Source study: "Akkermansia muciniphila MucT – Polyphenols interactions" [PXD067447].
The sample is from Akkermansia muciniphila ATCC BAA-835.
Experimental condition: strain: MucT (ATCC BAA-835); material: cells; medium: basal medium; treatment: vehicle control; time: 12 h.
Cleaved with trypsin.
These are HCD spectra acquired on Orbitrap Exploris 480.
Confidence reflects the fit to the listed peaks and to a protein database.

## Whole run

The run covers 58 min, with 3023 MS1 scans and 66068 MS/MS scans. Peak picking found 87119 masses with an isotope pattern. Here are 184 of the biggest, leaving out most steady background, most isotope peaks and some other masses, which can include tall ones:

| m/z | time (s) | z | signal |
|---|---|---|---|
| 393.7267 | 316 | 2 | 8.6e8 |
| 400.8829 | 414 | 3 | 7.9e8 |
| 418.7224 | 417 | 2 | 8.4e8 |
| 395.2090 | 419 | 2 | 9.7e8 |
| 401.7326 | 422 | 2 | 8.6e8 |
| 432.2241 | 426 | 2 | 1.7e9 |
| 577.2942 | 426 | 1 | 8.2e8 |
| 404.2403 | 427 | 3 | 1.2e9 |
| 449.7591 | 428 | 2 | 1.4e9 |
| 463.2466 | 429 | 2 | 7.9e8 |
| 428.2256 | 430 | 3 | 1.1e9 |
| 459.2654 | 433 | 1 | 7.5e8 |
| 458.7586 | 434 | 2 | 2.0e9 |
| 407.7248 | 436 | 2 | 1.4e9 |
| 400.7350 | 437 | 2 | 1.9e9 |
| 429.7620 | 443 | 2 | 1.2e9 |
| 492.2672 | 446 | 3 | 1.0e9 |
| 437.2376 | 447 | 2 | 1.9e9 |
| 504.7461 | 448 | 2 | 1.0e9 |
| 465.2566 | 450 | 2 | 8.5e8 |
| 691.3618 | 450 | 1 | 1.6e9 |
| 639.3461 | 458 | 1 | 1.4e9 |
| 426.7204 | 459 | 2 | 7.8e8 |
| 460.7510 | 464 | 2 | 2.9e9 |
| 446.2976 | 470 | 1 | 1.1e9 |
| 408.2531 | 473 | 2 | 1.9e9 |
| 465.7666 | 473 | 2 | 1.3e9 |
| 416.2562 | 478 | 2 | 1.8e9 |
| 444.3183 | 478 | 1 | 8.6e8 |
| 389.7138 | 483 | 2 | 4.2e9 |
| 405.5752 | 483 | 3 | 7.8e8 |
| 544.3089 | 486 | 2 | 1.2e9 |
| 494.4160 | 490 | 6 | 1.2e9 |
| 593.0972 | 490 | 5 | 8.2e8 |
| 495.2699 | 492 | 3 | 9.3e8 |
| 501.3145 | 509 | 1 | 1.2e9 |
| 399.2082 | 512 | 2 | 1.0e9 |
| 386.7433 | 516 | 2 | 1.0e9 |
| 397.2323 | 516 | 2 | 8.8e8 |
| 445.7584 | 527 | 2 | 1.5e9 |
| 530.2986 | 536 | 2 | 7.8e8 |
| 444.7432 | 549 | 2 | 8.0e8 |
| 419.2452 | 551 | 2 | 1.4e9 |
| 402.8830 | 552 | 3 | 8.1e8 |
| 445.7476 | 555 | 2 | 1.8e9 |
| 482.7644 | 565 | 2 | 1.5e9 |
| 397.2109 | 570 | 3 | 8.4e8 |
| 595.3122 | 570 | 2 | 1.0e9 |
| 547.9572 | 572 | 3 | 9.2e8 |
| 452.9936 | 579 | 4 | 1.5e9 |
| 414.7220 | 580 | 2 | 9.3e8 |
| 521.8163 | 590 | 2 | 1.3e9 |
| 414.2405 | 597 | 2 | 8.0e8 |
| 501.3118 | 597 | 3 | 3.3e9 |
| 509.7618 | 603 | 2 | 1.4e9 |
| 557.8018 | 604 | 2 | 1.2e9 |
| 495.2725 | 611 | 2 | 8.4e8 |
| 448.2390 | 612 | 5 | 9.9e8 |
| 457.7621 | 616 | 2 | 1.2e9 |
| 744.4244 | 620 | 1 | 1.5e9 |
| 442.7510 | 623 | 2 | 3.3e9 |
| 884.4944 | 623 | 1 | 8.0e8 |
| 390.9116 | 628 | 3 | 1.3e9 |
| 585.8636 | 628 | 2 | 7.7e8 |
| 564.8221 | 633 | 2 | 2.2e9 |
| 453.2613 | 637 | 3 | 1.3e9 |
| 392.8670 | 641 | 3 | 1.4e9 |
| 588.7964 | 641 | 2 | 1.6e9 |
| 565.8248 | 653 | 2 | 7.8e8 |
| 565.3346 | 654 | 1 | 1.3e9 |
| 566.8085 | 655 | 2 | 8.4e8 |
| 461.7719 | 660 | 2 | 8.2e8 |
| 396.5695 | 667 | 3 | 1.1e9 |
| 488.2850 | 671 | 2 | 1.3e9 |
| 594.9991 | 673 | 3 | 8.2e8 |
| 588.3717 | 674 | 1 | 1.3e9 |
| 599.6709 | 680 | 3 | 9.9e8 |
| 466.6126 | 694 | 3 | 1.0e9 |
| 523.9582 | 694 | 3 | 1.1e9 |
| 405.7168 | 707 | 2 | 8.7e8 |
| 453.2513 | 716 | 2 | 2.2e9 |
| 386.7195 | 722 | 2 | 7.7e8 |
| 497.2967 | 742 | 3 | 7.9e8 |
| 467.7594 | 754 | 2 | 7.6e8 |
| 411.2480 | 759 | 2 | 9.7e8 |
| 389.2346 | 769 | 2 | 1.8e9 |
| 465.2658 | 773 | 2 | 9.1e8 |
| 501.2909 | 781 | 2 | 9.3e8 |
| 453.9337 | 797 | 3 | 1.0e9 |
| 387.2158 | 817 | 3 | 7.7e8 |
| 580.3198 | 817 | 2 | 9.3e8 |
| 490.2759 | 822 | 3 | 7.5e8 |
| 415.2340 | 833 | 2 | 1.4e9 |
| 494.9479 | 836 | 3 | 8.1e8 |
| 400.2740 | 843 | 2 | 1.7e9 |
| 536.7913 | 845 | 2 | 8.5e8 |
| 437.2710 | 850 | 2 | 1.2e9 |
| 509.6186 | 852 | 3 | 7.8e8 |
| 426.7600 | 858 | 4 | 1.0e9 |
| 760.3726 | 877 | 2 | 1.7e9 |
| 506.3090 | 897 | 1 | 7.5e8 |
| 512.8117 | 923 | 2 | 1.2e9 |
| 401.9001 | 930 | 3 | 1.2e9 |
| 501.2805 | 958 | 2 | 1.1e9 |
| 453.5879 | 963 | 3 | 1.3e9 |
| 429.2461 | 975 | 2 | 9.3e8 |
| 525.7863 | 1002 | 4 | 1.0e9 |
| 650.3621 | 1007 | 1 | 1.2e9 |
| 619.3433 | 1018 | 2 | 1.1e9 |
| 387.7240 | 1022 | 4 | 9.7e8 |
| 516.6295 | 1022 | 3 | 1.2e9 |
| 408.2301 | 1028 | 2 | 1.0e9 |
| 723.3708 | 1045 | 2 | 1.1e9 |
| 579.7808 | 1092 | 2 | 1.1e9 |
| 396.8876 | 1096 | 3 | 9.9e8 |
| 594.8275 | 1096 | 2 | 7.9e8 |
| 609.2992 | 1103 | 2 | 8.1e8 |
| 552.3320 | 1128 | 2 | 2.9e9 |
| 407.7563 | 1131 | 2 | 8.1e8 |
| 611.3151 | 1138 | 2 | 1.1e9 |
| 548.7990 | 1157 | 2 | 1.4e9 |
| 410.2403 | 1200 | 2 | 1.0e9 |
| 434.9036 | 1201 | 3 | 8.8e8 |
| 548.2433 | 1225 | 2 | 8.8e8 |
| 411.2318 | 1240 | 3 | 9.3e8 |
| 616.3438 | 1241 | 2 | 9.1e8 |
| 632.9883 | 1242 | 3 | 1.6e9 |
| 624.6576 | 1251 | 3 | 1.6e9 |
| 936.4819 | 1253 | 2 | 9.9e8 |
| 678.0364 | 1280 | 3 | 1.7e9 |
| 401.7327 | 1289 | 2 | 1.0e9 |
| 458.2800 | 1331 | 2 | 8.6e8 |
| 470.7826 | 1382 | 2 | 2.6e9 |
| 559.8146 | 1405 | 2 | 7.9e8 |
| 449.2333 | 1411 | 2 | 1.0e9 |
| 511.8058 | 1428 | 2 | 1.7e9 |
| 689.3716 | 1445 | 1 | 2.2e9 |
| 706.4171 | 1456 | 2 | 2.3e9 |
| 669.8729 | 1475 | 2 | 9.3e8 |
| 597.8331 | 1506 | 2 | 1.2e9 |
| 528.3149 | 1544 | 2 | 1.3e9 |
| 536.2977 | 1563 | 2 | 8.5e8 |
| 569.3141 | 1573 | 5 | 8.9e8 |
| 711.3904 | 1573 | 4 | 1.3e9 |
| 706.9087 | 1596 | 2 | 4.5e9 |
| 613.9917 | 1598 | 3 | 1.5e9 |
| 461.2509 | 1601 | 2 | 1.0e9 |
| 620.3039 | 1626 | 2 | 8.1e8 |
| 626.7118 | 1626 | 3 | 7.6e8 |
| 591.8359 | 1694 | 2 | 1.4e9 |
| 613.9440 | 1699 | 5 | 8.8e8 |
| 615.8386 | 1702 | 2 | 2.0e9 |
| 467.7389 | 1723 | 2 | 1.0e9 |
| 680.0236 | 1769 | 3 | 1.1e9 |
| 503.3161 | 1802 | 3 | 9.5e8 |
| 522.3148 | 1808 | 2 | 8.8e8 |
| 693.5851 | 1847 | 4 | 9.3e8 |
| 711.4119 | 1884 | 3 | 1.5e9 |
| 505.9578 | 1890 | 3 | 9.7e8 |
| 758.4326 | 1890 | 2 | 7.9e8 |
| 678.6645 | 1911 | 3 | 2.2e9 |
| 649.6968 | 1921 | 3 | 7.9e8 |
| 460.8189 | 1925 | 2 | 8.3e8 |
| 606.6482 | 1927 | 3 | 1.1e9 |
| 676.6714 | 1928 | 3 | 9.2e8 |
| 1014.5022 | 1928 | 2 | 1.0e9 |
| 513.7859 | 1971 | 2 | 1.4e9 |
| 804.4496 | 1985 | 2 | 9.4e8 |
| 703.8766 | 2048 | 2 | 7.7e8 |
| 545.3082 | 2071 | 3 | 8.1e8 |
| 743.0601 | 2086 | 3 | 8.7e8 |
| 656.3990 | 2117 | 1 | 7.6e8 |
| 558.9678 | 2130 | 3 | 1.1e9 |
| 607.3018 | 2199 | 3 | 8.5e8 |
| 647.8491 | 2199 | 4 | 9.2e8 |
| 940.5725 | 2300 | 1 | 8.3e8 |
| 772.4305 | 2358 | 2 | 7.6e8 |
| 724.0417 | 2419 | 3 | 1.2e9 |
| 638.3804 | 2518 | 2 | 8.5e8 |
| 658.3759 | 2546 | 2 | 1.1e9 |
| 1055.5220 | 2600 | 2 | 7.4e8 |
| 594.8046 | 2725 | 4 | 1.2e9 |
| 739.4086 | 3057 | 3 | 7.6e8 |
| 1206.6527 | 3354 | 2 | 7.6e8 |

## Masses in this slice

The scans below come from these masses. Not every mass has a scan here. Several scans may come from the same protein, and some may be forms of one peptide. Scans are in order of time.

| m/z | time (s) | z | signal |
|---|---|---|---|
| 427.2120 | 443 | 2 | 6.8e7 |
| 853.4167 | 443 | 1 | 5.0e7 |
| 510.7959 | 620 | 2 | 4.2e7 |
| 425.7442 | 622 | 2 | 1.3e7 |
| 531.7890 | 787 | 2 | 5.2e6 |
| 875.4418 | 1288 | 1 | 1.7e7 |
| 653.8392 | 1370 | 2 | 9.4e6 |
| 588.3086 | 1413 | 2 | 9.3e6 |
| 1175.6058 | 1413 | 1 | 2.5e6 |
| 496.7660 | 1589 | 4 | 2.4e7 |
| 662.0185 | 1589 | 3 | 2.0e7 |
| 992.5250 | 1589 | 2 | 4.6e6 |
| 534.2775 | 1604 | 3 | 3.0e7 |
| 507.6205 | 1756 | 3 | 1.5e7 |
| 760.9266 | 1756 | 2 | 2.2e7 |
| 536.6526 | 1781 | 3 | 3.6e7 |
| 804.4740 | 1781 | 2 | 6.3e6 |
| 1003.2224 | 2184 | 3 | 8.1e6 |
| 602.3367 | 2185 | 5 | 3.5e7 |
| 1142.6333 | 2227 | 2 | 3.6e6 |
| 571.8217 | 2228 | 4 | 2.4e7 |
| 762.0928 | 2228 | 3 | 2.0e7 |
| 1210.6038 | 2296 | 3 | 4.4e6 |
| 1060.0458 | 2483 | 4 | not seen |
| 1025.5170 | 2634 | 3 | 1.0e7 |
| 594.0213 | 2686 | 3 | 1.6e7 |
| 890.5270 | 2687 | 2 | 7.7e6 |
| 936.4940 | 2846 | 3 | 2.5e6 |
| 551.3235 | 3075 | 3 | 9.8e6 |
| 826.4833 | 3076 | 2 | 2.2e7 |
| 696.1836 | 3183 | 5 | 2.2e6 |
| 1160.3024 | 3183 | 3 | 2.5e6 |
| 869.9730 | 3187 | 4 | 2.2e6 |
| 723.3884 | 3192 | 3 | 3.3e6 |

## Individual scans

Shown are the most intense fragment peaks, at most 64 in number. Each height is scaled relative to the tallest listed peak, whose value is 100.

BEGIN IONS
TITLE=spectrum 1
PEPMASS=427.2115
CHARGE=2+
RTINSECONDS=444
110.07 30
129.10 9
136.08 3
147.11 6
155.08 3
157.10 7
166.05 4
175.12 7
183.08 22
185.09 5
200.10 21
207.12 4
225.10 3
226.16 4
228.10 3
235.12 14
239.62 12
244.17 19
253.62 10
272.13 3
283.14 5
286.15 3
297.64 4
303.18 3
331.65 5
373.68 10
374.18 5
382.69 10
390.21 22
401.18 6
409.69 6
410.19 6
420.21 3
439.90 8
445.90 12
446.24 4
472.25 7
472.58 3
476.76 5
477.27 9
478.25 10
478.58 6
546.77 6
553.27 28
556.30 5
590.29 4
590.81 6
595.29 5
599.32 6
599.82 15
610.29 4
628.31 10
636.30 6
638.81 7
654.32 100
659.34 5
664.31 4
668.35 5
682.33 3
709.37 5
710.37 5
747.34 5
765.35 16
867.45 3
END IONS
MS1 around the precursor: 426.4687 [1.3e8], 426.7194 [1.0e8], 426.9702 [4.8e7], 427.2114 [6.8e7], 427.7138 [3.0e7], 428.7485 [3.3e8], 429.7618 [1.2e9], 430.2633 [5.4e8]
Sequences that fit:
  AQTYSQR [secure]
Ion assignments: y5 654.32 | y4 553.27 | b2-17 183.08 | y3 390.21 | b2 200.10 | y6-17 765.35 | y6-18^2 382.69 | y1 175.12 | y5-18 636.30 | b3-18 283.14 | y2-17 286.15 | imm. Y 136.08 | y2 303.18

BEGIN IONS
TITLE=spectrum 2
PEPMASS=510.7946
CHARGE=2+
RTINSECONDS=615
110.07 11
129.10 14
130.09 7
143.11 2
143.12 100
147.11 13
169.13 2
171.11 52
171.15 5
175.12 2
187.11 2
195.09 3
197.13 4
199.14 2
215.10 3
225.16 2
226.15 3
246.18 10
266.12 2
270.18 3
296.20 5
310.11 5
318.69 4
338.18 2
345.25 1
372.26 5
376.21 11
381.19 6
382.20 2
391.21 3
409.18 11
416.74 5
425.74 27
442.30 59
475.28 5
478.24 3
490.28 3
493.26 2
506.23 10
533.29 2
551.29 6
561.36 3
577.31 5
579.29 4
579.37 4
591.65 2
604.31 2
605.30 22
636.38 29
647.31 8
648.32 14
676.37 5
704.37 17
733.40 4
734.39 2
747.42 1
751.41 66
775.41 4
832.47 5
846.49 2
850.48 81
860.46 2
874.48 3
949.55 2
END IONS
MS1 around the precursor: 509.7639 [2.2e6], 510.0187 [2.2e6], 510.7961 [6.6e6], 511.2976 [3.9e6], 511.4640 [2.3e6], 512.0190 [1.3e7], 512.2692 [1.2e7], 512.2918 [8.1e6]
Sequences that fit:
  AVVDGHPVVK [secure]
Ion assignments: a2 143.12 | y8 850.48 | y7 751.41 | y4 442.30 | b2 171.11 | y6 636.38 | y8^2 425.74 | y1-18 129.10 | y1 147.11 | internal VDGH 409.18 | y7^2 376.21 | imm. H 110.07 | y2 246.18 | y1-17 130.09 | a6 551.29 | y9^2 475.28 | y8-18^2 416.74 | y8-18 832.47 | internal DGH 310.11 | internal PVV 296.20 | internal VV-28 171.15 | b8 775.41 | internal PV 197.13 | y6^2 318.69 | b6 579.29 | y7-18 733.40 | internal VD 215.10 | internal GH 195.09 | b3 270.18 | b9 874.48 | internal GHPV 391.21 | internal VD-28 187.11 | internal VV 199.14 | y7-17 734.39 | internal PV-28 169.13 | a9 846.49 | y9 949.55 | y3 345.25

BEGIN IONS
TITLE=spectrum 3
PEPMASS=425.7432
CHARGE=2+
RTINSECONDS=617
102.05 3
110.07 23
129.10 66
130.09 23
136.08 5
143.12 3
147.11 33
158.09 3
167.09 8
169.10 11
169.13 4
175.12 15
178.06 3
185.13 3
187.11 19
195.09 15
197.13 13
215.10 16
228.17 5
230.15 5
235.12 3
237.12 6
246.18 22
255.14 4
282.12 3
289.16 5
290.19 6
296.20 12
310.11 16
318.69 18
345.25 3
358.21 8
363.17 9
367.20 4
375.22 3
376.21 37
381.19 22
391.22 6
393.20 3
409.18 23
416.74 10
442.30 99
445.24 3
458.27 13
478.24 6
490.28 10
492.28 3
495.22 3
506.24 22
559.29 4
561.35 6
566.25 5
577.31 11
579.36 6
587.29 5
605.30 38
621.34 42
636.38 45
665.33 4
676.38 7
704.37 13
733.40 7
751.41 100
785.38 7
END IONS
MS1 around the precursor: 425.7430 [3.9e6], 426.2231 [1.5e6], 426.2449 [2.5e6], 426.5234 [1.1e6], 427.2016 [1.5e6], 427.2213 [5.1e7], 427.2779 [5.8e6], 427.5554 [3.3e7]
Against scan 2, the neutral mass is about 170.10 Da lighter. The peaks in common include scan 2's y1, y2, y3, y4, y6, y6^2, y7 and y7^2. Shifted by that mass: that scan's b6 to 409.18 (b4 here), b8 to 605.30 (b6 here), b9 to 704.37 (b7 here).
Sequences that fit:
  VDGHPVVK [secure]
Ion assignments: y7 751.41 | y4 442.30 | y1-18 129.10 | y6 636.38 | b6 605.30 | y7^2 376.21 | y1 147.11 | y1-17 130.09 | imm. H 110.07 | b4 409.18 | a4 381.19 | y2 246.18 | b5 506.24 | a2 187.11 | y6^2 318.69 | b2 215.10 | internal DGH 310.11 | internal GH 195.09 | internal PV 197.13 | b7 704.37 | internal PVV 296.20 | a6 577.31 | internal GH-28 167.09 | y7-18 733.40 | a7 676.38 | y5 579.36 | y5^2 290.19 | a5 478.24 | y2-18 228.17 | b6-18 587.29 | internal PV-28 169.13 | y7-18^2 367.20 | y3 345.25 | internal HP 235.12

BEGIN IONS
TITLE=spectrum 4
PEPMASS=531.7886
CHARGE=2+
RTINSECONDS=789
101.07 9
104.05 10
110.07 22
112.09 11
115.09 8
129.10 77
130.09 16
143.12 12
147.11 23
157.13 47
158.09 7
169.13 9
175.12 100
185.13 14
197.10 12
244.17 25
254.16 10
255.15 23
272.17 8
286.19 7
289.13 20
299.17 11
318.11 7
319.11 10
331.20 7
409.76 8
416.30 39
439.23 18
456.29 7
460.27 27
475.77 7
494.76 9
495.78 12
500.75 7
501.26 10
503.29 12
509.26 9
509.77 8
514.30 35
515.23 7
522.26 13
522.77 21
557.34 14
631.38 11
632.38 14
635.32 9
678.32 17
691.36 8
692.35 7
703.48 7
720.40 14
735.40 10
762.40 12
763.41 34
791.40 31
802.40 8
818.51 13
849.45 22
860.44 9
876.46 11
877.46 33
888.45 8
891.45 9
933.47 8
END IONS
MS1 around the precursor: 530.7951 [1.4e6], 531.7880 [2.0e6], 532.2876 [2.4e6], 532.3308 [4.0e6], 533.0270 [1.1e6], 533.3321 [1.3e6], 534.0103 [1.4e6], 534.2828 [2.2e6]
Sequences that fit:
  GREYTALPR [secure]
Ion assignments: y1 175.12 | a7 763.41 | b7 791.40 | y2-17 255.15 | y7 849.45 | b6 678.32 | y6 720.40 | y5 557.34 | b2-17 197.10 | imm. R-17 112.09 | y2-18 254.16 | y8-17^2 494.76 | y2 272.17 | b8 888.45 | y1-17 158.09 | y4 456.29

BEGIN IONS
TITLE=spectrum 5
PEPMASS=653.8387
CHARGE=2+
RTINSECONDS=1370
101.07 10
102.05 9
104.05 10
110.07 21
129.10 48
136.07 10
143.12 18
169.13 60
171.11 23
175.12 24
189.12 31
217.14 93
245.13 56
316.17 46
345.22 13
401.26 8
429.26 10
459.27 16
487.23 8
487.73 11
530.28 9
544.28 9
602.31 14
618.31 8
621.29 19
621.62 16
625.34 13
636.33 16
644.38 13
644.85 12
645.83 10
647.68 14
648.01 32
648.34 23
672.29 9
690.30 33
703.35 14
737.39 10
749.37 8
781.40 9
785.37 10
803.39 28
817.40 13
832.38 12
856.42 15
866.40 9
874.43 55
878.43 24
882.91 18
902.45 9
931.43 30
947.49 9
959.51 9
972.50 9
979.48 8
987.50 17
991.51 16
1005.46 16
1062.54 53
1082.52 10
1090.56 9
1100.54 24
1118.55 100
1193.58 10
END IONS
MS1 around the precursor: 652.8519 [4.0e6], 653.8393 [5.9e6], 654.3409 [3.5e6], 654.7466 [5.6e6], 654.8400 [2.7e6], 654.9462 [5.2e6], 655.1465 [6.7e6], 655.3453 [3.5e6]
Sequences that fit:
  LMALKSSTDGGGLG [secure]
Ion assignments: b12 1118.55 | a2 217.14 | b2 245.13 | y12 1062.54 | b3 316.17 | y2 189.12 | b12-18 1100.54 | y10 878.43 | y2-18 171.11 | y11 991.51 | b6 644.38 | b4 429.26 | imm. M 104.05 | y13 1193.58 | b9 947.49 | a12 1090.56 | a4 401.26

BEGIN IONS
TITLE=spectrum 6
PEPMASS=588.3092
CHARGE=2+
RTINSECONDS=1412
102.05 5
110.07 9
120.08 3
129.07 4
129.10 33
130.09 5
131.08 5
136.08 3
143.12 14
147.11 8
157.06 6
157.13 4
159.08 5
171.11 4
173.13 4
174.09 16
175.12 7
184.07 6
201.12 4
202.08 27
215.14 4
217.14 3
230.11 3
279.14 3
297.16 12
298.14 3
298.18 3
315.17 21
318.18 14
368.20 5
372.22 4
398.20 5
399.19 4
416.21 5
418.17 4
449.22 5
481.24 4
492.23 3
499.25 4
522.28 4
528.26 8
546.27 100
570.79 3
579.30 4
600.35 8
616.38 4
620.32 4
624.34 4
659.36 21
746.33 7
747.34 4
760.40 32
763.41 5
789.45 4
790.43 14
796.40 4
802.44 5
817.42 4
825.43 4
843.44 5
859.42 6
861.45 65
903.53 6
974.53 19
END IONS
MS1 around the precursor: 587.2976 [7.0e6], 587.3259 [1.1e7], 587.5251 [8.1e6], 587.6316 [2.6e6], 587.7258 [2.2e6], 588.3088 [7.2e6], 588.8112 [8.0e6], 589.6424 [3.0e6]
Sequences that fit:
  NSLTTLPMGGGK [secure]
Ion assignments: y6 546.27 | y9 861.45 | y1-18 129.10 | y8 760.40 | b2 202.08 | y7 659.36 | b3 315.17 | y10 974.53 | a2 174.09 | y4 318.18 | b3-18 297.16 | y1 147.11 | b2-18 184.07 | y1-17 130.09 | b4-18 398.20 | y5 449.22 | y9-18 843.44 | internal SL 201.12 | internal SL-28 173.13 | internal LT 215.14 | precursor-18^2 579.30 | b4-17 399.19 | y11-18^2 522.28 | b5-18 499.25 | b3-17 298.14

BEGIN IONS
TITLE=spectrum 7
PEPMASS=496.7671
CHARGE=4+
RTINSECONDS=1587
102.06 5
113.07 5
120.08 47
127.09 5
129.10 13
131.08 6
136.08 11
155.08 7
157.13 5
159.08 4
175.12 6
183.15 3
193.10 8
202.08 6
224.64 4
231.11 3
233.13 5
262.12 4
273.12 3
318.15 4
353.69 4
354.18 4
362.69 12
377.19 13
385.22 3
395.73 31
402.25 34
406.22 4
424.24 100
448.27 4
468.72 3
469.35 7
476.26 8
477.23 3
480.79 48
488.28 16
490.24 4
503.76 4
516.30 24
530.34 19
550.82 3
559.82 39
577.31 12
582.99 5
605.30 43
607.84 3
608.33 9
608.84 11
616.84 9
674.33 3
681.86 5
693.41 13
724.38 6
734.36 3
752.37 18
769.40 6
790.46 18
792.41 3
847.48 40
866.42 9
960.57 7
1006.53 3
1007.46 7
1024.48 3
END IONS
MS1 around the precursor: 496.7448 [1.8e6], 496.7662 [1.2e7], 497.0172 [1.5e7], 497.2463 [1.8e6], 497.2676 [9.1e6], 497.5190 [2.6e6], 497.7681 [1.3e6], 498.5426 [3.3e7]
Sequences that fit:
  GYRVEFNSAIGPYKGGLR [secure]
Ion assignments: y8^2 424.24 | y9^2 480.79 | imm. F 120.08 | b5 605.30 | y8 847.48 | y11^2 559.82 | y4 402.25 | y7^2 395.73 | y10^2 516.30 | y5 530.34 | b6 752.37 | y7 790.46 | y6 693.41 | b3 377.19 | a5 577.31 | imm. Y 136.08 | y12-17^2 iso1 608.84 | b7 866.42 | y12-17^2 608.33 | y12^2 616.84 | a2 193.10 | b4 476.26 | y9 960.57 | internal GP 155.08 | b9-17 1007.46 | internal NS 202.08 | y1 175.12 | internal SA-28 131.08 | a6 724.38 | internal GP-28 127.09 | imm. E 102.06 | y13-17^2 681.86 | internal FN 262.12 | internal SA 159.08 | a4 448.27 | internal GPY 318.15 | y12-18^2 607.84 | y4-17 385.22 | internal NSA 273.12 | b6-18 734.36 | b9 1024.48 | y11-18^2 550.82

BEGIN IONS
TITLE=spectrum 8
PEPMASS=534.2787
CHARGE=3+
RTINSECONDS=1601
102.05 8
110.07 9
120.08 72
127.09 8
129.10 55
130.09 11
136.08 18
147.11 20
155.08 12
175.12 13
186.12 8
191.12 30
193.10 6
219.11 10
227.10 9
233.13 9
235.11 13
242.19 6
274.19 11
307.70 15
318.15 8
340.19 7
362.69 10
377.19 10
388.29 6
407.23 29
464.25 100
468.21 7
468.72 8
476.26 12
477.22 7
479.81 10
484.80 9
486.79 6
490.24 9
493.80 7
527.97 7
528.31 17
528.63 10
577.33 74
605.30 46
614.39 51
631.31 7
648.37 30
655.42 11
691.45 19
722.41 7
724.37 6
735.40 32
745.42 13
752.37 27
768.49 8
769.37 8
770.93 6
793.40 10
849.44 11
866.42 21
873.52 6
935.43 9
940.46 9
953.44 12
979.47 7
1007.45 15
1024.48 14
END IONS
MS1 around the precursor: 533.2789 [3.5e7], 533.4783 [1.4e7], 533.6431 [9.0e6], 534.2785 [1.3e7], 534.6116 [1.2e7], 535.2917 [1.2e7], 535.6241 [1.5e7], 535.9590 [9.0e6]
Compared with scan 7, the neutral mass is about 383.23 Da lighter. Recurring here: scan 7's b3, b4, b5, b6, b7 and b9. Shifted by that mass: that scan's y5 to 147.11 (y1 here), y7 to 407.23 (y3 here), y8 to 464.25 (y4 here), y9 to 577.33 (y5 here).
Sequences that fit:
  GYRVEFNSAIGPYK [secure]
Ion assignments: y4 464.25 | y5 577.33 | imm. F 120.08 | y1-18 129.10 | b5 605.30 | y7 735.40 | y6 648.37 | y3 407.23 | b6 752.37 | b7 866.42 | y1 147.11 | imm. Y 136.08 | b9-17 1007.45 | b9 1024.48 | b8 953.44 | internal GP 155.08 | b4 476.26 | y1-17 130.09 | y8 849.44 | b3 377.19 | b8-18 935.43 | b8-17^2 468.72 | imm. E 102.05 | internal GPY 318.15 | internal GP-28 127.09 | a2 193.10 | a6 724.37

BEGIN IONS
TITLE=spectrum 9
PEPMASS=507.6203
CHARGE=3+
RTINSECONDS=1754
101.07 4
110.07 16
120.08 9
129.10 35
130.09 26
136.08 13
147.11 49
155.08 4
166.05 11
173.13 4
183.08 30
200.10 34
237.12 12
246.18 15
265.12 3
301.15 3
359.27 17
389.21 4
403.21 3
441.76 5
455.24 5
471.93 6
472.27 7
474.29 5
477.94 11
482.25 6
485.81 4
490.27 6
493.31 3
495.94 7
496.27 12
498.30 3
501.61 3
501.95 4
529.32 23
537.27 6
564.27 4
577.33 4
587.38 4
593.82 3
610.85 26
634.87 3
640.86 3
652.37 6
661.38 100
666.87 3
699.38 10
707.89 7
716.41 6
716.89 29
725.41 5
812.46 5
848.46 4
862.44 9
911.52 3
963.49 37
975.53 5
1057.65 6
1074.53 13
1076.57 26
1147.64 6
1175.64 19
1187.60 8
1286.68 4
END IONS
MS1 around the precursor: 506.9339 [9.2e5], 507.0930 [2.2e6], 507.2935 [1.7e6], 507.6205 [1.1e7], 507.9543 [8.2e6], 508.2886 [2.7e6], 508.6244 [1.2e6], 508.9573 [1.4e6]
Sequences that fit:
  AQTYSQRVLDLVK [secure]
Ion assignments: y11^2 661.38 | y1 147.11 | y1-18 129.10 | b2 200.10 | b2-17 183.08 | y12-17^2 716.89 | y1-17 130.09 | y10^2 610.85 | y9^2 529.32 | y3 359.27 | y2 246.18 | imm. Y 136.08 | internal TY-28 237.12 | y11-18^2 652.37 | y12^2 725.41 | imm. Q 101.07 | y8^2 485.81 | y5 587.38 | precursor-17^3 501.95 | b3 301.15 | internal TY 265.12 | precursor-18^3 501.61

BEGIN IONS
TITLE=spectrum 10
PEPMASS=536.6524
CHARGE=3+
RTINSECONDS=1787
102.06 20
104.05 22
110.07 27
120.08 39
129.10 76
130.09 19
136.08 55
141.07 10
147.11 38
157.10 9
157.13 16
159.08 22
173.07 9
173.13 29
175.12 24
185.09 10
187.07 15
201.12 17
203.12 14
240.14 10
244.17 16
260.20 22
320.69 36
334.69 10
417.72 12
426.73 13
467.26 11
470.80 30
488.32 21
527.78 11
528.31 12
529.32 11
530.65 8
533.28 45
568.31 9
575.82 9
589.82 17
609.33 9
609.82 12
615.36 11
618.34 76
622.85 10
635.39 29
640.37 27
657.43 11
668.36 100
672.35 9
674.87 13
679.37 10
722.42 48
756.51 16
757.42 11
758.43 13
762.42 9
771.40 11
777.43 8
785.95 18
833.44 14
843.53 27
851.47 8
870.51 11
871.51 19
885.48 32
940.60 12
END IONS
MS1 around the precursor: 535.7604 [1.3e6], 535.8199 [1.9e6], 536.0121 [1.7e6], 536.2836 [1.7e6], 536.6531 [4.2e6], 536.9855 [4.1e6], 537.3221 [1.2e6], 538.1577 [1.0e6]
Sequences that fit:
  GGLRFHPSVNLGILK [secure]
Ion assignments: b6 668.36 | y1-18 129.10 | b12^2 618.34 | b14-18^2 722.42 | b10^2 533.28 | imm. F 120.08 | y1 147.11 | y9^2 470.80 | y8 843.53 | a6 640.37 | imm. H 110.07 | y2 260.20 | y1-17 130.09 | b11^2 589.82 | b8^2 426.73 | b13^2 674.87 | b8-18^2 417.72 | b12-17^2 609.82 | b9-18^2 467.26 | y6 657.43 | internal PS 185.09 | b6^2 334.69 | internal PSVNLG 568.31 | internal PS-28 157.10 | b12-18^2 609.33 | precursor-18^3 530.65

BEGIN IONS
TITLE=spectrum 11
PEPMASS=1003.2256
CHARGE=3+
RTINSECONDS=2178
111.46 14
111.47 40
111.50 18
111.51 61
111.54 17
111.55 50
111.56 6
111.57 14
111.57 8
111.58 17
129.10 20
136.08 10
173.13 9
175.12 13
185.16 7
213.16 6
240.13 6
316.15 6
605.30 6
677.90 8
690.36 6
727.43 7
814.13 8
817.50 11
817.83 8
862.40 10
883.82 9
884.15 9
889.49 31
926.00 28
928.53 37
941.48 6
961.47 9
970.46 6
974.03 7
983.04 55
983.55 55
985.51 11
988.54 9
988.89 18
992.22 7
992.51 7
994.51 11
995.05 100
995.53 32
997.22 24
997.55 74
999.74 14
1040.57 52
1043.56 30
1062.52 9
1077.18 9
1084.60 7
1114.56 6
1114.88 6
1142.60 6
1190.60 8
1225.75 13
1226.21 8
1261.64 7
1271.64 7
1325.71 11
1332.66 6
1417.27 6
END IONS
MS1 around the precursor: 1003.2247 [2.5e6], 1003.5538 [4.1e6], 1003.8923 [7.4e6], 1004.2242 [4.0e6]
Sequences that fit:
  IVEPERTILFRVPWIDDQGKVQVNR [probable]
Ion assignments: precursor-17^3 997.55 | b17^2 1040.57 | y8 928.53 | y22^3 889.49 | y9 1043.56 | precursor-18^3 997.22 | y1 175.12 | b11^2 677.90 | b12^2 727.43 | a2 185.16 | b2 213.16 | b24^2 1417.27

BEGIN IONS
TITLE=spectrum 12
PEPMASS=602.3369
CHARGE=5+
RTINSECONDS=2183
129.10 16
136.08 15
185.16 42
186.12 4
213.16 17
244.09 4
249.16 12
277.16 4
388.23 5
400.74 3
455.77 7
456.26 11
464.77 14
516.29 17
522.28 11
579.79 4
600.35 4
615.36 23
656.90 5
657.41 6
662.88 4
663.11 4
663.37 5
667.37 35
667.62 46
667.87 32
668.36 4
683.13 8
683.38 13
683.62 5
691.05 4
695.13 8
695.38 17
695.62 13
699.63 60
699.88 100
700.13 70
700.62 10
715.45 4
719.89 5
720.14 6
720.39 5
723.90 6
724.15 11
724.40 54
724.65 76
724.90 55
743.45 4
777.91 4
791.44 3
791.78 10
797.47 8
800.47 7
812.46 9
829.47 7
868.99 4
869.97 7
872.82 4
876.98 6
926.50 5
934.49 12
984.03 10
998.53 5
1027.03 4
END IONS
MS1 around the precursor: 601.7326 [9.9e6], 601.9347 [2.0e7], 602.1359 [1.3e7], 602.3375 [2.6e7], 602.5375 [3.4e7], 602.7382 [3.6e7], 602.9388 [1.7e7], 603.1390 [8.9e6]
Sequences that fit:
  IVEPERTILFRVPWIDDQGKVQVNR [secure]
Ion assignments: b6 724.40 | a2 185.16 | y5 615.36 | b2 213.16 | y4 516.29 | y8^2 464.77 | y8-17^2 456.26 | y9^2 522.28 | y7 800.47 | y3 388.23 | y13^2 777.91 | y10^2 579.79 | b14^2 868.99 | y6 743.45 | y7^2 400.74

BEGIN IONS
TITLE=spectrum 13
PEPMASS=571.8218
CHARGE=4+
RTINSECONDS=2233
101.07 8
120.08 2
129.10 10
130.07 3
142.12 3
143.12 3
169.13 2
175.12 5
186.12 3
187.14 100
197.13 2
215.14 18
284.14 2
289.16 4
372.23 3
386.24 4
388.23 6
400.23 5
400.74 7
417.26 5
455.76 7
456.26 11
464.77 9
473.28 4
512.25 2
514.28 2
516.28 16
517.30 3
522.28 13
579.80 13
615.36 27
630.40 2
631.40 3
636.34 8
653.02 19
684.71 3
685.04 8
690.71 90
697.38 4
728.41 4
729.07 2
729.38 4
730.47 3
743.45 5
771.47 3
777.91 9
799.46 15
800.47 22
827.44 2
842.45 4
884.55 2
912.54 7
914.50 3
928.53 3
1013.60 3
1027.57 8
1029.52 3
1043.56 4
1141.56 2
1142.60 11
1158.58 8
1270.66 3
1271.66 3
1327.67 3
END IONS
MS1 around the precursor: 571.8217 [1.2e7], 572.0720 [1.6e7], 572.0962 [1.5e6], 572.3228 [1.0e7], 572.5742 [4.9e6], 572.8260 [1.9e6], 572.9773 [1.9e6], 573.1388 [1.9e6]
Against scan 12, the neutral mass is about 723.39 Da lighter. Recurring here: scan 12's y5, y6, y7, y7^2, y8^2, y9^2, y10^2 and y13^2.
Sequences that fit:
  TILFRVPWIDDQGKVQVNR [secure]
Ion assignments: a2 187.14 | y17^3 690.71 | y5 615.36 | y7 800.47 | y16^3 653.02 | b2 215.14 | y9^2 522.28 | y10^2 579.80 | y8-17^2 456.26 | y8^2 464.77 | y13^2 777.91 | imm. Q 101.07 | y10 1158.58 | y11^2 636.34 | y7^2 400.74 | y3 388.23 | internal LFR 417.26 | y1 175.12 | y6 743.45 | y18^3 728.41 | y2 289.16 | y12^2 729.38 | y9 1043.56 | internal GK 186.12 | y11 1271.66 | b8 1013.60 | y6^2 372.23 | y8 928.53 | b2-18 197.13 | internal PW 284.14 | imm. F 120.08 | y10-17 1141.56 | y14^2 827.44 | internal PWID 512.25

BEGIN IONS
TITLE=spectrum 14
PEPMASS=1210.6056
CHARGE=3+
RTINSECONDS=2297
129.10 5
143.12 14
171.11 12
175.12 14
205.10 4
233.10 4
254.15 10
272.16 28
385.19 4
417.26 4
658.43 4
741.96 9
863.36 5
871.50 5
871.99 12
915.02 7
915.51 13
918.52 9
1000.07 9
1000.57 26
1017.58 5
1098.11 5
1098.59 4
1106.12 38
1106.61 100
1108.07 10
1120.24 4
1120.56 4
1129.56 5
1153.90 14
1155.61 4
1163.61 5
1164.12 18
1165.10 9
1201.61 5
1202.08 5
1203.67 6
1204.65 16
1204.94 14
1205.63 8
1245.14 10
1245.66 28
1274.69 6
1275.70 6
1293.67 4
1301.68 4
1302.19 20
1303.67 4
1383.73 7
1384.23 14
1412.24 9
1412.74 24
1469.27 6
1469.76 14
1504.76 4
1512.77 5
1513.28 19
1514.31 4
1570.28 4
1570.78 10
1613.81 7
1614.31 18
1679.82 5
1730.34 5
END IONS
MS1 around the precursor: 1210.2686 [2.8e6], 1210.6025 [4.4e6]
Sequences that fit:
  AVTM(+15.99)SDSNGYVYDPDGISPEKLAWVMELKNKR [probable]
Ion assignments: y19^2 1106.12 | b3 272.16 | y21^2 iso1 1245.66 | y8-17 1000.57 | a2 143.12 | y1 175.12 | b2 171.11 | b3-18 254.15 | y21^2 1245.14 | y7 918.52 | y17^2 1000.07 | y15^2 915.02 | y9 1203.67 | y10 iso1 1275.70 | y10 1274.69 | y29^2 1679.82 | y8 1017.58 | y14^2 871.50 | y30^2 1730.34 | y20^2 1163.61 | y3 417.26 | y5 658.43

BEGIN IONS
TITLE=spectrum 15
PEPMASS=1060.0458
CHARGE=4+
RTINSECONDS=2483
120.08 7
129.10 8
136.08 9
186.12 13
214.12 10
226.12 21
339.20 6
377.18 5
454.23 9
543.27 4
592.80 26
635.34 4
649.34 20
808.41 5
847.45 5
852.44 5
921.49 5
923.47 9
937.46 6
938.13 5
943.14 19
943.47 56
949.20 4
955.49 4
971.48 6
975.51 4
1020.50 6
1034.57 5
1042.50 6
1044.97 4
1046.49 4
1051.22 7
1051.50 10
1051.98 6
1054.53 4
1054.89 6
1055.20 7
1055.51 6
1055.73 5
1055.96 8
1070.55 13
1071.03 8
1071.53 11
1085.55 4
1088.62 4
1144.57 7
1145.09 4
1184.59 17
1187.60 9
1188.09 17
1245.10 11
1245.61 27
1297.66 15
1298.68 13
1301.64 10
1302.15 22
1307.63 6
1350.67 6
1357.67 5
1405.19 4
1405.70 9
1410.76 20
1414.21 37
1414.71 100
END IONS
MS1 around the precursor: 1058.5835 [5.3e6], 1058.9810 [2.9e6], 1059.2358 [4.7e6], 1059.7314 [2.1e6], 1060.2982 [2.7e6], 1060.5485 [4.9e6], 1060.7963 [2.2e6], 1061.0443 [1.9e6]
Sequences that fit:
  NVYPHQIAFNLLPQIDSFTENGYTKEELKMLNEGRK [probable]
Ion assignments: y24^2 iso1 1414.71 | y24^3 iso1 943.47 | y24^2 1414.21 | y21^2 iso1 1245.61 | b10^2 592.80 | b11^2 649.34 | b12 1410.76 | y24^3 943.14 | b10 1184.59 | y20^2 iso1 1188.09 | b11 1297.66 | a2 186.12 | b9 1070.55 | y21^2 1245.10 | b2 214.12 | y22^2 1301.64 | y20^2 1187.60 | internal PQID 454.23 | y24-17^2 1405.70 | b8 923.47 | imm. Y 136.08 | y1-18 129.10 | imm. F 120.08 | internal LPQ 339.20 | y7 847.45 | b7 852.44 | b3 377.18 | y24-18^2 1405.19 | y16^2 955.49 | y9 1088.62

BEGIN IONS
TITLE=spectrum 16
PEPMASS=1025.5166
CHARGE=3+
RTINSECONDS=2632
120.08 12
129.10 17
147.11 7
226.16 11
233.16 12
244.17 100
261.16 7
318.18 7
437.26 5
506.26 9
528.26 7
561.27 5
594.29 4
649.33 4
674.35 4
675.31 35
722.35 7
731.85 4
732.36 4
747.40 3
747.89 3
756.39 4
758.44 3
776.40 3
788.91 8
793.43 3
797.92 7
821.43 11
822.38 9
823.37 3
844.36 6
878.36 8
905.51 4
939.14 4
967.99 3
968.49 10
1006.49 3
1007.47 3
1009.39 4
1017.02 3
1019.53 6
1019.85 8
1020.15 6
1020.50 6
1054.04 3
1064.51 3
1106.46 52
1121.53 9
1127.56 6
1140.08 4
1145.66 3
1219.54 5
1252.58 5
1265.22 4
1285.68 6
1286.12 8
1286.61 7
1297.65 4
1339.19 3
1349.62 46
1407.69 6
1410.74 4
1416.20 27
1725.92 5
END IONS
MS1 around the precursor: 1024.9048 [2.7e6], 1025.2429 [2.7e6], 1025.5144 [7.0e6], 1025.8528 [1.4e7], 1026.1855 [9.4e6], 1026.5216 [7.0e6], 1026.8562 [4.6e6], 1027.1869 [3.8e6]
Sequences that fit:
  FLGFEQVFKNSLTTLPMGGGKGGSDFDPK [secure]
Ion assignments: y2 244.17 | y14 1349.62 | y14^2 675.31 | b27^2 1416.20 | y1-18 129.10 | a2 233.16 | imm. F 120.08 | y2-18 226.16 | b7 821.43 | b8 968.49 | y8 822.38 | y12 1121.53 | y4 506.26 | precursor-17^3 1019.85 | b14-18^2 797.92 | internal PMGGGK 528.26 | b6 722.35 | y1 147.11 | b2 261.16 | b3 318.18 | y27^2 1407.69 | y22^2 1127.56 | precursor-18^3 1019.53 | y12^2 561.27 | b15 1725.92 | y13 1252.58 | b11^2 649.33 | b12 1410.74 | y15^2 iso1 732.36 | y15^2 731.85 | b5 594.29 | b13^2 756.39 | b11 1297.65 | y21^2 1054.04 | b13-17^2 747.89 | b13-18^2 747.40 | y11 1064.51 | a7 793.43 | y10 1007.47

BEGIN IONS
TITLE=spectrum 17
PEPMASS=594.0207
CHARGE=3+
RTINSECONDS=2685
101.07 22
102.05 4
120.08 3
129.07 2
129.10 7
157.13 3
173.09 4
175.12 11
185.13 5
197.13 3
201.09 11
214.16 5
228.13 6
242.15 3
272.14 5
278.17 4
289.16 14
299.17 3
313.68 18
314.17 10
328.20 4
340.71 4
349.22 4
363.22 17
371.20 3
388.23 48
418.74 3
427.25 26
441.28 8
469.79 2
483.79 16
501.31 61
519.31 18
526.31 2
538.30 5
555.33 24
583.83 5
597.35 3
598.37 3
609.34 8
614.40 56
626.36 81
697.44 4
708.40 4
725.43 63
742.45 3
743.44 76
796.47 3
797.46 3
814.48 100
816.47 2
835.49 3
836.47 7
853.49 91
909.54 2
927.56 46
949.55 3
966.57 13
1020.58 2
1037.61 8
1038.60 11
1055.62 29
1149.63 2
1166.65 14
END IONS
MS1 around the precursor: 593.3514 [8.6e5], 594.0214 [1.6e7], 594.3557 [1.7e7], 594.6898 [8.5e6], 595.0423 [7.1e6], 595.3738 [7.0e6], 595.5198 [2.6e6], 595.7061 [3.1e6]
Sequences that fit:
  KGAALNAVQIAELLVNR [secure]
Ion assignments: y7 814.48 | b9 853.49 | b7 626.36 | y6 743.44 | b8 725.43 | y4 501.31 | y5 614.40 | y3 388.23 | y8 927.56 | y9 1055.62 | b9^2 427.25 | b6 555.33 | imm. Q 101.07 | b7^2 313.68 | b11^2 519.31 | b8^2 363.22 | b10^2 483.79 | y2 289.16 | b12 1166.65 | b10 966.57 | internal AE 201.09 | y9-17 1038.60 | y1 175.12 | b11 1037.61 | b5 441.28 | b7-17 609.34 | b9-17 836.47 | internal LN 228.13 | y2-17 272.14 | b12^2 583.83 | b6-17 538.30 | internal AL 185.13 | internal QI-28 214.16 | b8-17 708.40 | b6^2 278.17 | b4 328.20 | a8 697.44 | imm. E 102.05 | internal AE-28 173.09 | internal AL-28 157.13 | internal QI 242.15 | y3-17 371.20 | b10-17 949.55 | y7-17 797.46 | y7-18 796.47 | internal ALN 299.17 | b9-17^2 418.74 | internal GA 129.07 | b12-17 1149.63 | y8-18 909.54 | b11-17 1020.58

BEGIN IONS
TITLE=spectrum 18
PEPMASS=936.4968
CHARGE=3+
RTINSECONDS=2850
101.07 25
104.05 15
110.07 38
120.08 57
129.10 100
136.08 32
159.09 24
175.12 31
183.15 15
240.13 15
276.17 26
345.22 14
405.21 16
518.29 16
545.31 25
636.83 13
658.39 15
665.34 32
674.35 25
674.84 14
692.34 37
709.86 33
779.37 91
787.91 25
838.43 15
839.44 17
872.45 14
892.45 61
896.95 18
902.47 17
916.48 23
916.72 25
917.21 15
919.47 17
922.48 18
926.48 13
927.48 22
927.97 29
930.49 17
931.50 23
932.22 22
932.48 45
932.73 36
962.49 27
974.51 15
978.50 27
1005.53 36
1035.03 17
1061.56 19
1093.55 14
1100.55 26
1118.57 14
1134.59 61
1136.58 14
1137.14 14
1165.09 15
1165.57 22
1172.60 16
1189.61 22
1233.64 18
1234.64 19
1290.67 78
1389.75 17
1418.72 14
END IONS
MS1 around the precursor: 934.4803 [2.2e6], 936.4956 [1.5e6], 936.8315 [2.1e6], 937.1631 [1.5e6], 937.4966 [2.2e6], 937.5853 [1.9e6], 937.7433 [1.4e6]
Sequences that fit:
  MNQAPHVAIVGATGAVGVEILSC(+71.04)LETR [probable]
Ion assignments: y6 779.37 | b13 1290.67 | y7 892.45 | y9 1134.59 | imm. H 110.07 | y5 692.34 | y8 1005.53 | b15^2 709.86 | b14-18^2 665.34 | y1 175.12 | b9 962.49 | b11-18 1100.55 | y2 276.17 | imm. Q 101.07 | b17^2 787.91 | b14^2 674.35 | b12 1189.61 | y10 iso1 1234.64 | b10 1061.56 | y10 1233.64 | y12 1389.75 | precursor-18^3 930.49 | b12-17 1172.60 | y3 405.21 | y4 518.29 | imm. M 104.05 | b11 1118.57 | b23-18^2 1136.58 | b15 1418.72 | b13-18^2 636.83

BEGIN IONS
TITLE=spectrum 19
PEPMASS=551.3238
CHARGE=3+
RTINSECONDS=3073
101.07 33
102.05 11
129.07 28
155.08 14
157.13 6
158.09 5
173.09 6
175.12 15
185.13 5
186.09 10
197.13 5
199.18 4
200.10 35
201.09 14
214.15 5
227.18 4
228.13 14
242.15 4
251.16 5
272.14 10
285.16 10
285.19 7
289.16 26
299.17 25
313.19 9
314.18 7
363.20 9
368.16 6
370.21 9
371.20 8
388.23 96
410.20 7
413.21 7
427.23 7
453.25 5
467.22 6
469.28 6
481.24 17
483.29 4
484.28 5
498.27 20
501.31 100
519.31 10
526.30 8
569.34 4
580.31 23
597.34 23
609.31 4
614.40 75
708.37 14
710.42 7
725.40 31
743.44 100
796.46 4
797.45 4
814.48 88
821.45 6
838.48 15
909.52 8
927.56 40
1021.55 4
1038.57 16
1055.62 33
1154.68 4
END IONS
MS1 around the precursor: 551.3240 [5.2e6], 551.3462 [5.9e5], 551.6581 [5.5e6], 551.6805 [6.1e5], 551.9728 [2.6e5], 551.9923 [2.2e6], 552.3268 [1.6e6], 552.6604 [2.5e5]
Against scan 17, this peptide measures about 128.09 Da lighter. Shared peaks include scan 17's y2, y3, y4, y5, y6, y7, y8 and y9. Shifted by that mass: scan 17's b4 to 200.10 (b3 here), b5 to 313.19 (b4 here), b6 to 427.23 (b5 here), b7 to 498.27 (b6 here), b8 to 597.34 (b7 here).
Sequences that fit:
  GAALNAVQIAELLVNR [secure]
Ion assignments: y6 743.44 | y4 501.31 | y3 388.23 | y7 814.48 | y5 614.40 | y8 927.56 | b3 200.10 | y9 1055.62 | a2 101.07 | b8 725.40 | b2 129.07 | y2 289.16 | internal ALN 299.17 | b7-17 580.31 | b7 597.34 | b6 498.27 | b6-17 481.24 | b9 838.48 | y1 175.12 | b8-17 708.37 | internal AE 201.09 | internal LN 228.13 | imm. E 102.05 | internal NAV 285.16 | y2-17 272.14 | y9-18^2 519.31 | internal NA 186.09 | b4 313.19 | internal AALN 370.21 | b10 909.52 | y3-17 371.20 | internal NAVQ 413.21 | a4 285.19 | b5-17 410.20 | b5 427.23 | internal AE-28 173.09 | internal AL-28 157.13 | b9-17 821.45 | internal AL 185.13 | y4-17 484.28 | internal QI-28 214.15 | y4^2 251.16 | y1-17 158.09 | y10-17^2 569.34 | y10 1154.68 | internal QI 242.15 | internal LL-28 199.18 | internal LL 227.18 | y7-17 797.45

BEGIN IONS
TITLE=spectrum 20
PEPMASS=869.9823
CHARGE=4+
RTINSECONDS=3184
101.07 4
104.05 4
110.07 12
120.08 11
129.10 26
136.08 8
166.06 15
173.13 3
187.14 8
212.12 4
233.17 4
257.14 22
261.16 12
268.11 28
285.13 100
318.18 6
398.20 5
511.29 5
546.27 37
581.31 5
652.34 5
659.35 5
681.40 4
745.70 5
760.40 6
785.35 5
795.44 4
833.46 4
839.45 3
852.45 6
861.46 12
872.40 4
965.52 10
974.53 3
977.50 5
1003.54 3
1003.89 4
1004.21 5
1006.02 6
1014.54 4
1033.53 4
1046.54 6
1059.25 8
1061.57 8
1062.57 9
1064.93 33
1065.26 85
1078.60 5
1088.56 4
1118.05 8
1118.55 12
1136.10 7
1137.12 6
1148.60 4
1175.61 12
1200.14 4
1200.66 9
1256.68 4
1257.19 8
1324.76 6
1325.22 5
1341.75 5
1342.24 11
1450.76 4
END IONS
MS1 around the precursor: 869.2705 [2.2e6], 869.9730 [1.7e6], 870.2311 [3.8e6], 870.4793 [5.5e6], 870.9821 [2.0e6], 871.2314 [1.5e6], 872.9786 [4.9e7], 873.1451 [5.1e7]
Relative to scan 6, the neutral mass is about 2301.30 Da heavier. The peaks in common include that scan's y4, y6, y7, y8, y9 and y10.
Sequences that fit:
  FHPSVNLGILKFLGFEQVFKNSLTTLPMGGGK [probable]
Ion assignments: b2 285.13 | y30^3 iso1 1065.26 | y6 546.27 | y30^3 1064.93 | y1-18 129.10 | a2 257.14 | y3 261.16 | imm. H 110.07 | y9 861.46 | y12 1175.61 | imm. F 120.08 | y25^2 iso1 1342.24 | b9 965.52 | y20^2 1062.57 | y23^2 iso1 1257.19 | y11 1061.57 | y21^2 1136.10 | y4 318.18 | b8 852.45 | y8 760.40 | y19^2 1006.02 | y7 659.35 | y25^2 1341.75 | internal PSVNL 511.29 | y13^2 652.34 | y18^2 977.50 | b10 1078.60 | y23^2 1256.68 | imm. Q 101.07 | y14 1450.76 | imm. M 104.05 | y22^2 1200.14 | y10 974.53 | y16^2 839.45

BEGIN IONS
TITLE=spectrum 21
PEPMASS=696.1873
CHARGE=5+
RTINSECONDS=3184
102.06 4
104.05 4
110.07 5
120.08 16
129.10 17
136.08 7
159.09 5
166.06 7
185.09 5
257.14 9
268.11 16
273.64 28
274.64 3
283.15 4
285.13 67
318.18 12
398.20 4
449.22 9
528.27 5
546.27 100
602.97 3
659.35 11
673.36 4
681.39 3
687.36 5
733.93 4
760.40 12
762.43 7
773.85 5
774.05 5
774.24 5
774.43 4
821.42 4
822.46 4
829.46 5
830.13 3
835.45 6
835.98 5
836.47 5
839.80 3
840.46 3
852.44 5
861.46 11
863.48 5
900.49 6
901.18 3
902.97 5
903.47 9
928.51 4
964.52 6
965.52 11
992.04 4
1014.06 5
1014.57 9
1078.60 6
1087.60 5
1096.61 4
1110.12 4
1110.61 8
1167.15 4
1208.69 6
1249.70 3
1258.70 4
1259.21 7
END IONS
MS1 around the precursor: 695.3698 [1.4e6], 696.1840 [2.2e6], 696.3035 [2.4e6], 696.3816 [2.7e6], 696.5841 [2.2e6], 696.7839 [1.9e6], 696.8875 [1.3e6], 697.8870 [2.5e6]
The same neutral mass as scan 20, in a different charge state and at about the same time. Recurring here: scan 20's b8, b9, b10, y4, y6, y7, y8 and y9.
Sequences that fit:
  FHPSVNLGILKFLGFEQVFKNSLTTLPMGGGK [probable]
Ion assignments: y6 546.27 | b2 285.13 | y6^2 273.64 | y1-18 129.10 | imm. F 120.08 | y4 318.18 | y8 760.40 | b9 965.52 | y9 861.46 | y7 659.35 | a2 257.14 | y5 449.22 | b18^2 iso1 1014.57 | y31^3 1110.61 | b14^2 762.43 | b16^2 900.49 | b17^2 964.52 | b10 1078.60 | b21^2 1208.69 | b19^2 1087.60 | b18^2 1014.06 | imm. H 110.07 | b8 852.44 | internal PS 185.09 | b15^2 835.98 | b13^2 733.93 | imm. E 102.06 | b7^2 398.20 | imm. M 104.05 | y17^3 602.97

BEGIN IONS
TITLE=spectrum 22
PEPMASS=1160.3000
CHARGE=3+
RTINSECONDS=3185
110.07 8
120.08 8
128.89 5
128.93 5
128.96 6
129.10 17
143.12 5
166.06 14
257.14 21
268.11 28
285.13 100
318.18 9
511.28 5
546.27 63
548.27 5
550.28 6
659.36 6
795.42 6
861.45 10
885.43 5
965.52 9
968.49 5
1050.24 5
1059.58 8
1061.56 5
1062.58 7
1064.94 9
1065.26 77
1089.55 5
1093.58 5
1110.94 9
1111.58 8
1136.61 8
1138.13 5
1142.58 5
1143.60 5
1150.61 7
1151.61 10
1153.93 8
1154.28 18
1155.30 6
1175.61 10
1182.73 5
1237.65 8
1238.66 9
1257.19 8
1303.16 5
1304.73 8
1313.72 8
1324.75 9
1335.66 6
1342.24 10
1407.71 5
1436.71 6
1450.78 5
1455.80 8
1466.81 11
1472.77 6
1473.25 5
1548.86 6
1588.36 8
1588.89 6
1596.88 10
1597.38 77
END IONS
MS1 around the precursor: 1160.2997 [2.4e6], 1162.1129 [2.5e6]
Sequences that fit:
  FHPSVNLGILKFLGFEQ(+0.98)VFKNSLTTLPMGGGK at M+1 [probable]
Ion assignments: b2 285.13 | y30^3 1065.26 | y30^2 1597.38 | y6 546.27 | a2 257.14 | precursor-17^3 1154.28 | y1-18 129.10 | b26^2 1466.81 | y12 1175.61 | y25^2 1342.24 | y9 861.45 | b9 965.52 | y4 318.18 | y31^3 1110.94 | y27^2 1455.80 | y21^2 1136.61 | y23^2 1257.19 | imm. F 120.08 | y30-18^2 1588.36 | y24^2 1313.72 | y24-18^2 1304.73 | imm. H 110.07 | y11 iso1 1062.58 | y30-17^2 1588.89 | y7 659.36 | b5-18 550.28 | y29^2 1548.86 | b7 795.42 | y14 1450.78 | y11 1061.56

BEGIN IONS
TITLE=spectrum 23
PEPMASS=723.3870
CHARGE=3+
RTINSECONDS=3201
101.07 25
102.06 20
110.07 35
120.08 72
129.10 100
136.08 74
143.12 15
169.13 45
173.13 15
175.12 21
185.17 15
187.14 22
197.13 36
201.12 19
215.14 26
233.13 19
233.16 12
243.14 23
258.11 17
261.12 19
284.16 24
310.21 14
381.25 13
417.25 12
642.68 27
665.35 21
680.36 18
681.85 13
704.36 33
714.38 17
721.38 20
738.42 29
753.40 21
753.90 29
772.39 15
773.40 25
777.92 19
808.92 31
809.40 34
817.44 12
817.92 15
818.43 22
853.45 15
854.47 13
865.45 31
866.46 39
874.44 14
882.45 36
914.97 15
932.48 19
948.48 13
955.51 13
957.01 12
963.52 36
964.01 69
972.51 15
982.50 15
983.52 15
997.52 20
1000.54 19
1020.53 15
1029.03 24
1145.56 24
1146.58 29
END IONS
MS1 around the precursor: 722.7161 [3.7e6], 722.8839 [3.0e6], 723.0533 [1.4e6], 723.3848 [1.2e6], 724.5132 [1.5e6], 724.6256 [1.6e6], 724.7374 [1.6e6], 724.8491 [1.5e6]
Sequences that fit:
  IEPVLAANSKYEDHAILER [secure]
Ion assignments: imm. Y 136.08 | y17^2 iso1 964.01 | y17^2 963.52 | imm. H 110.07 | y14^2 808.92 | y15^2 865.45 | y6 738.42 | y9 iso1 1146.58 | y17^3 642.68 | a2 215.14 | y13^2 773.40 | y9 1145.56 | b2 243.14 | y1 175.12 | imm. E 102.06 | b18^2 997.52 | y7 853.45 | y8 iso1 983.52 | y16^2 914.97 | y8 982.50 | internal PVL 310.21 | y3 417.25

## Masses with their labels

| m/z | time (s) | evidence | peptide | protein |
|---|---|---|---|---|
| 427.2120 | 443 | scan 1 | AQTYSQR | Glutamate dehydrogenase (B2UP90) |
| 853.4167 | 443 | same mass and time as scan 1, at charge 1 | AQTYSQR | Glutamate dehydrogenase (B2UP90) |
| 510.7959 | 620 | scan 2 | AVVDGHPVVK | asd |
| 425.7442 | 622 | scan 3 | VDGHPVVK | asd |
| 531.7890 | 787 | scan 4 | GREYTALPR | Uncharacterized protein (B2UPG6) |
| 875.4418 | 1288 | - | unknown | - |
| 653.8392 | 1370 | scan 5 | LMALKSSTDGGGLG | Uncharacterized protein (B2UPG6) |
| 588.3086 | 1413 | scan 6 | NSLTTLPMGGGK | Glutamate dehydrogenase (B2UP90) |
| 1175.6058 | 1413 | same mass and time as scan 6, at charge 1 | NSLTTLPMGGGK | Glutamate dehydrogenase (B2UP90) |
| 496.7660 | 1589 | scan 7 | GYRVEFNSAIGPYKGGLR | Glutamate dehydrogenase (B2UP90) |
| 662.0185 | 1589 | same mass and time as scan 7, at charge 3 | GYRVEFNSAIGPYKGGLR | Glutamate dehydrogenase (B2UP90) |
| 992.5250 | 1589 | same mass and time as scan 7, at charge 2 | GYRVEFNSAIGPYKGGLR | Glutamate dehydrogenase (B2UP90) |
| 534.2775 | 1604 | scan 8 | GYRVEFNSAIGPYK | Glutamate dehydrogenase (B2UP90) |
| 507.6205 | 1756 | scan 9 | AQTYSQRVLDLVK | Glutamate dehydrogenase (B2UP90) |
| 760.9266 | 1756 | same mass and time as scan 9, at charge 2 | AQTYSQRVLDLVK | Glutamate dehydrogenase (B2UP90) |
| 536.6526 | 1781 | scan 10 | GGLRFHPSVNLGILK | Glutamate dehydrogenase (B2UP90) |
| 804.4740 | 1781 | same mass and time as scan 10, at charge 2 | GGLRFHPSVNLGILK | Glutamate dehydrogenase (B2UP90) |
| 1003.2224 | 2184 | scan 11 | IVEPERTILFRVPWIDDQGKVQVNR | Glutamate dehydrogenase (B2UP90) |
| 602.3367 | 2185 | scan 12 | IVEPERTILFRVPWIDDQGKVQVNR | Glutamate dehydrogenase (B2UP90) |
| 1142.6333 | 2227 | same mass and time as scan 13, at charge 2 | TILFRVPWIDDQGKVQVNR | Glutamate dehydrogenase (B2UP90) |
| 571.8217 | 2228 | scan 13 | TILFRVPWIDDQGKVQVNR | Glutamate dehydrogenase (B2UP90) |
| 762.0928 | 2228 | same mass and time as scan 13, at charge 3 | TILFRVPWIDDQGKVQVNR | Glutamate dehydrogenase (B2UP90) |
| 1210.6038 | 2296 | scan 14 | AVTM(+15.99)SDSNGYVYDPDGISPEKLAWVMELKNKR | a variant or close relative of Glutamate dehydrogenase (B2UP90) |
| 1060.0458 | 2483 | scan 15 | NVYPHQIAFNLLPQIDSFTENGYTKEELKMLNEGRK | asd |
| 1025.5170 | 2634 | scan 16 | FLGFEQVFKNSLTTLPMGGGKGGSDFDPK | Glutamate dehydrogenase (B2UP90) |
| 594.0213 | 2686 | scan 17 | KGAALNAVQIAELLVNR | asd |
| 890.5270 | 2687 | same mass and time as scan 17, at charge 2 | KGAALNAVQIAELLVNR | asd |
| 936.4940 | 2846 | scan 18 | MNQAPHVAIVGATGAVGVEILSC(+71.04)LETR | asd |
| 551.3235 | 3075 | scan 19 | GAALNAVQIAELLVNR | asd |
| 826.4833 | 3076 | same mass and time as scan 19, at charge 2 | GAALNAVQIAELLVNR | asd |
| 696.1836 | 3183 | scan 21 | FHPSVNLGILKFLGFEQVFKNSLTTLPMGGGK | Glutamate dehydrogenase (B2UP90) |
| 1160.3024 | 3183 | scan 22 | FHPSVNLGILKFLGFEQ(+0.98)VFKNSLTTLPMGGGK at M+1 | Glutamate dehydrogenase (B2UP90) |
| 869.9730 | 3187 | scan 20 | FHPSVNLGILKFLGFEQVFKNSLTTLPMGGGK | Glutamate dehydrogenase (B2UP90) |
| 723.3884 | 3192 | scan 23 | IEPVLAANSKYEDHAILER | Glutamate dehydrogenase (B2UP90) |

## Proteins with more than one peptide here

- Scans 1, 6, 7, 8, 9, 10, 11, 12, 13, 14, 16, 20, 21, 22 and 23: 12 peptides of Glutamate dehydrogenase (Amuc_2051, B2UP90) or of its close relatives.
- Scans 2, 3, 15, 17, 18 and 19: 6 peptides of Aspartate-semialdehyde dehydrogenase (asd, B2URK5). These scans cover residues 1-27, 177-222 and 320-336 of its 336 residues.
- Scans 4 and 5: 2 peptides of Uncharacterized protein (Amuc_0606, B2UPG6). These scans cover residues 78-100 of its 100 residues.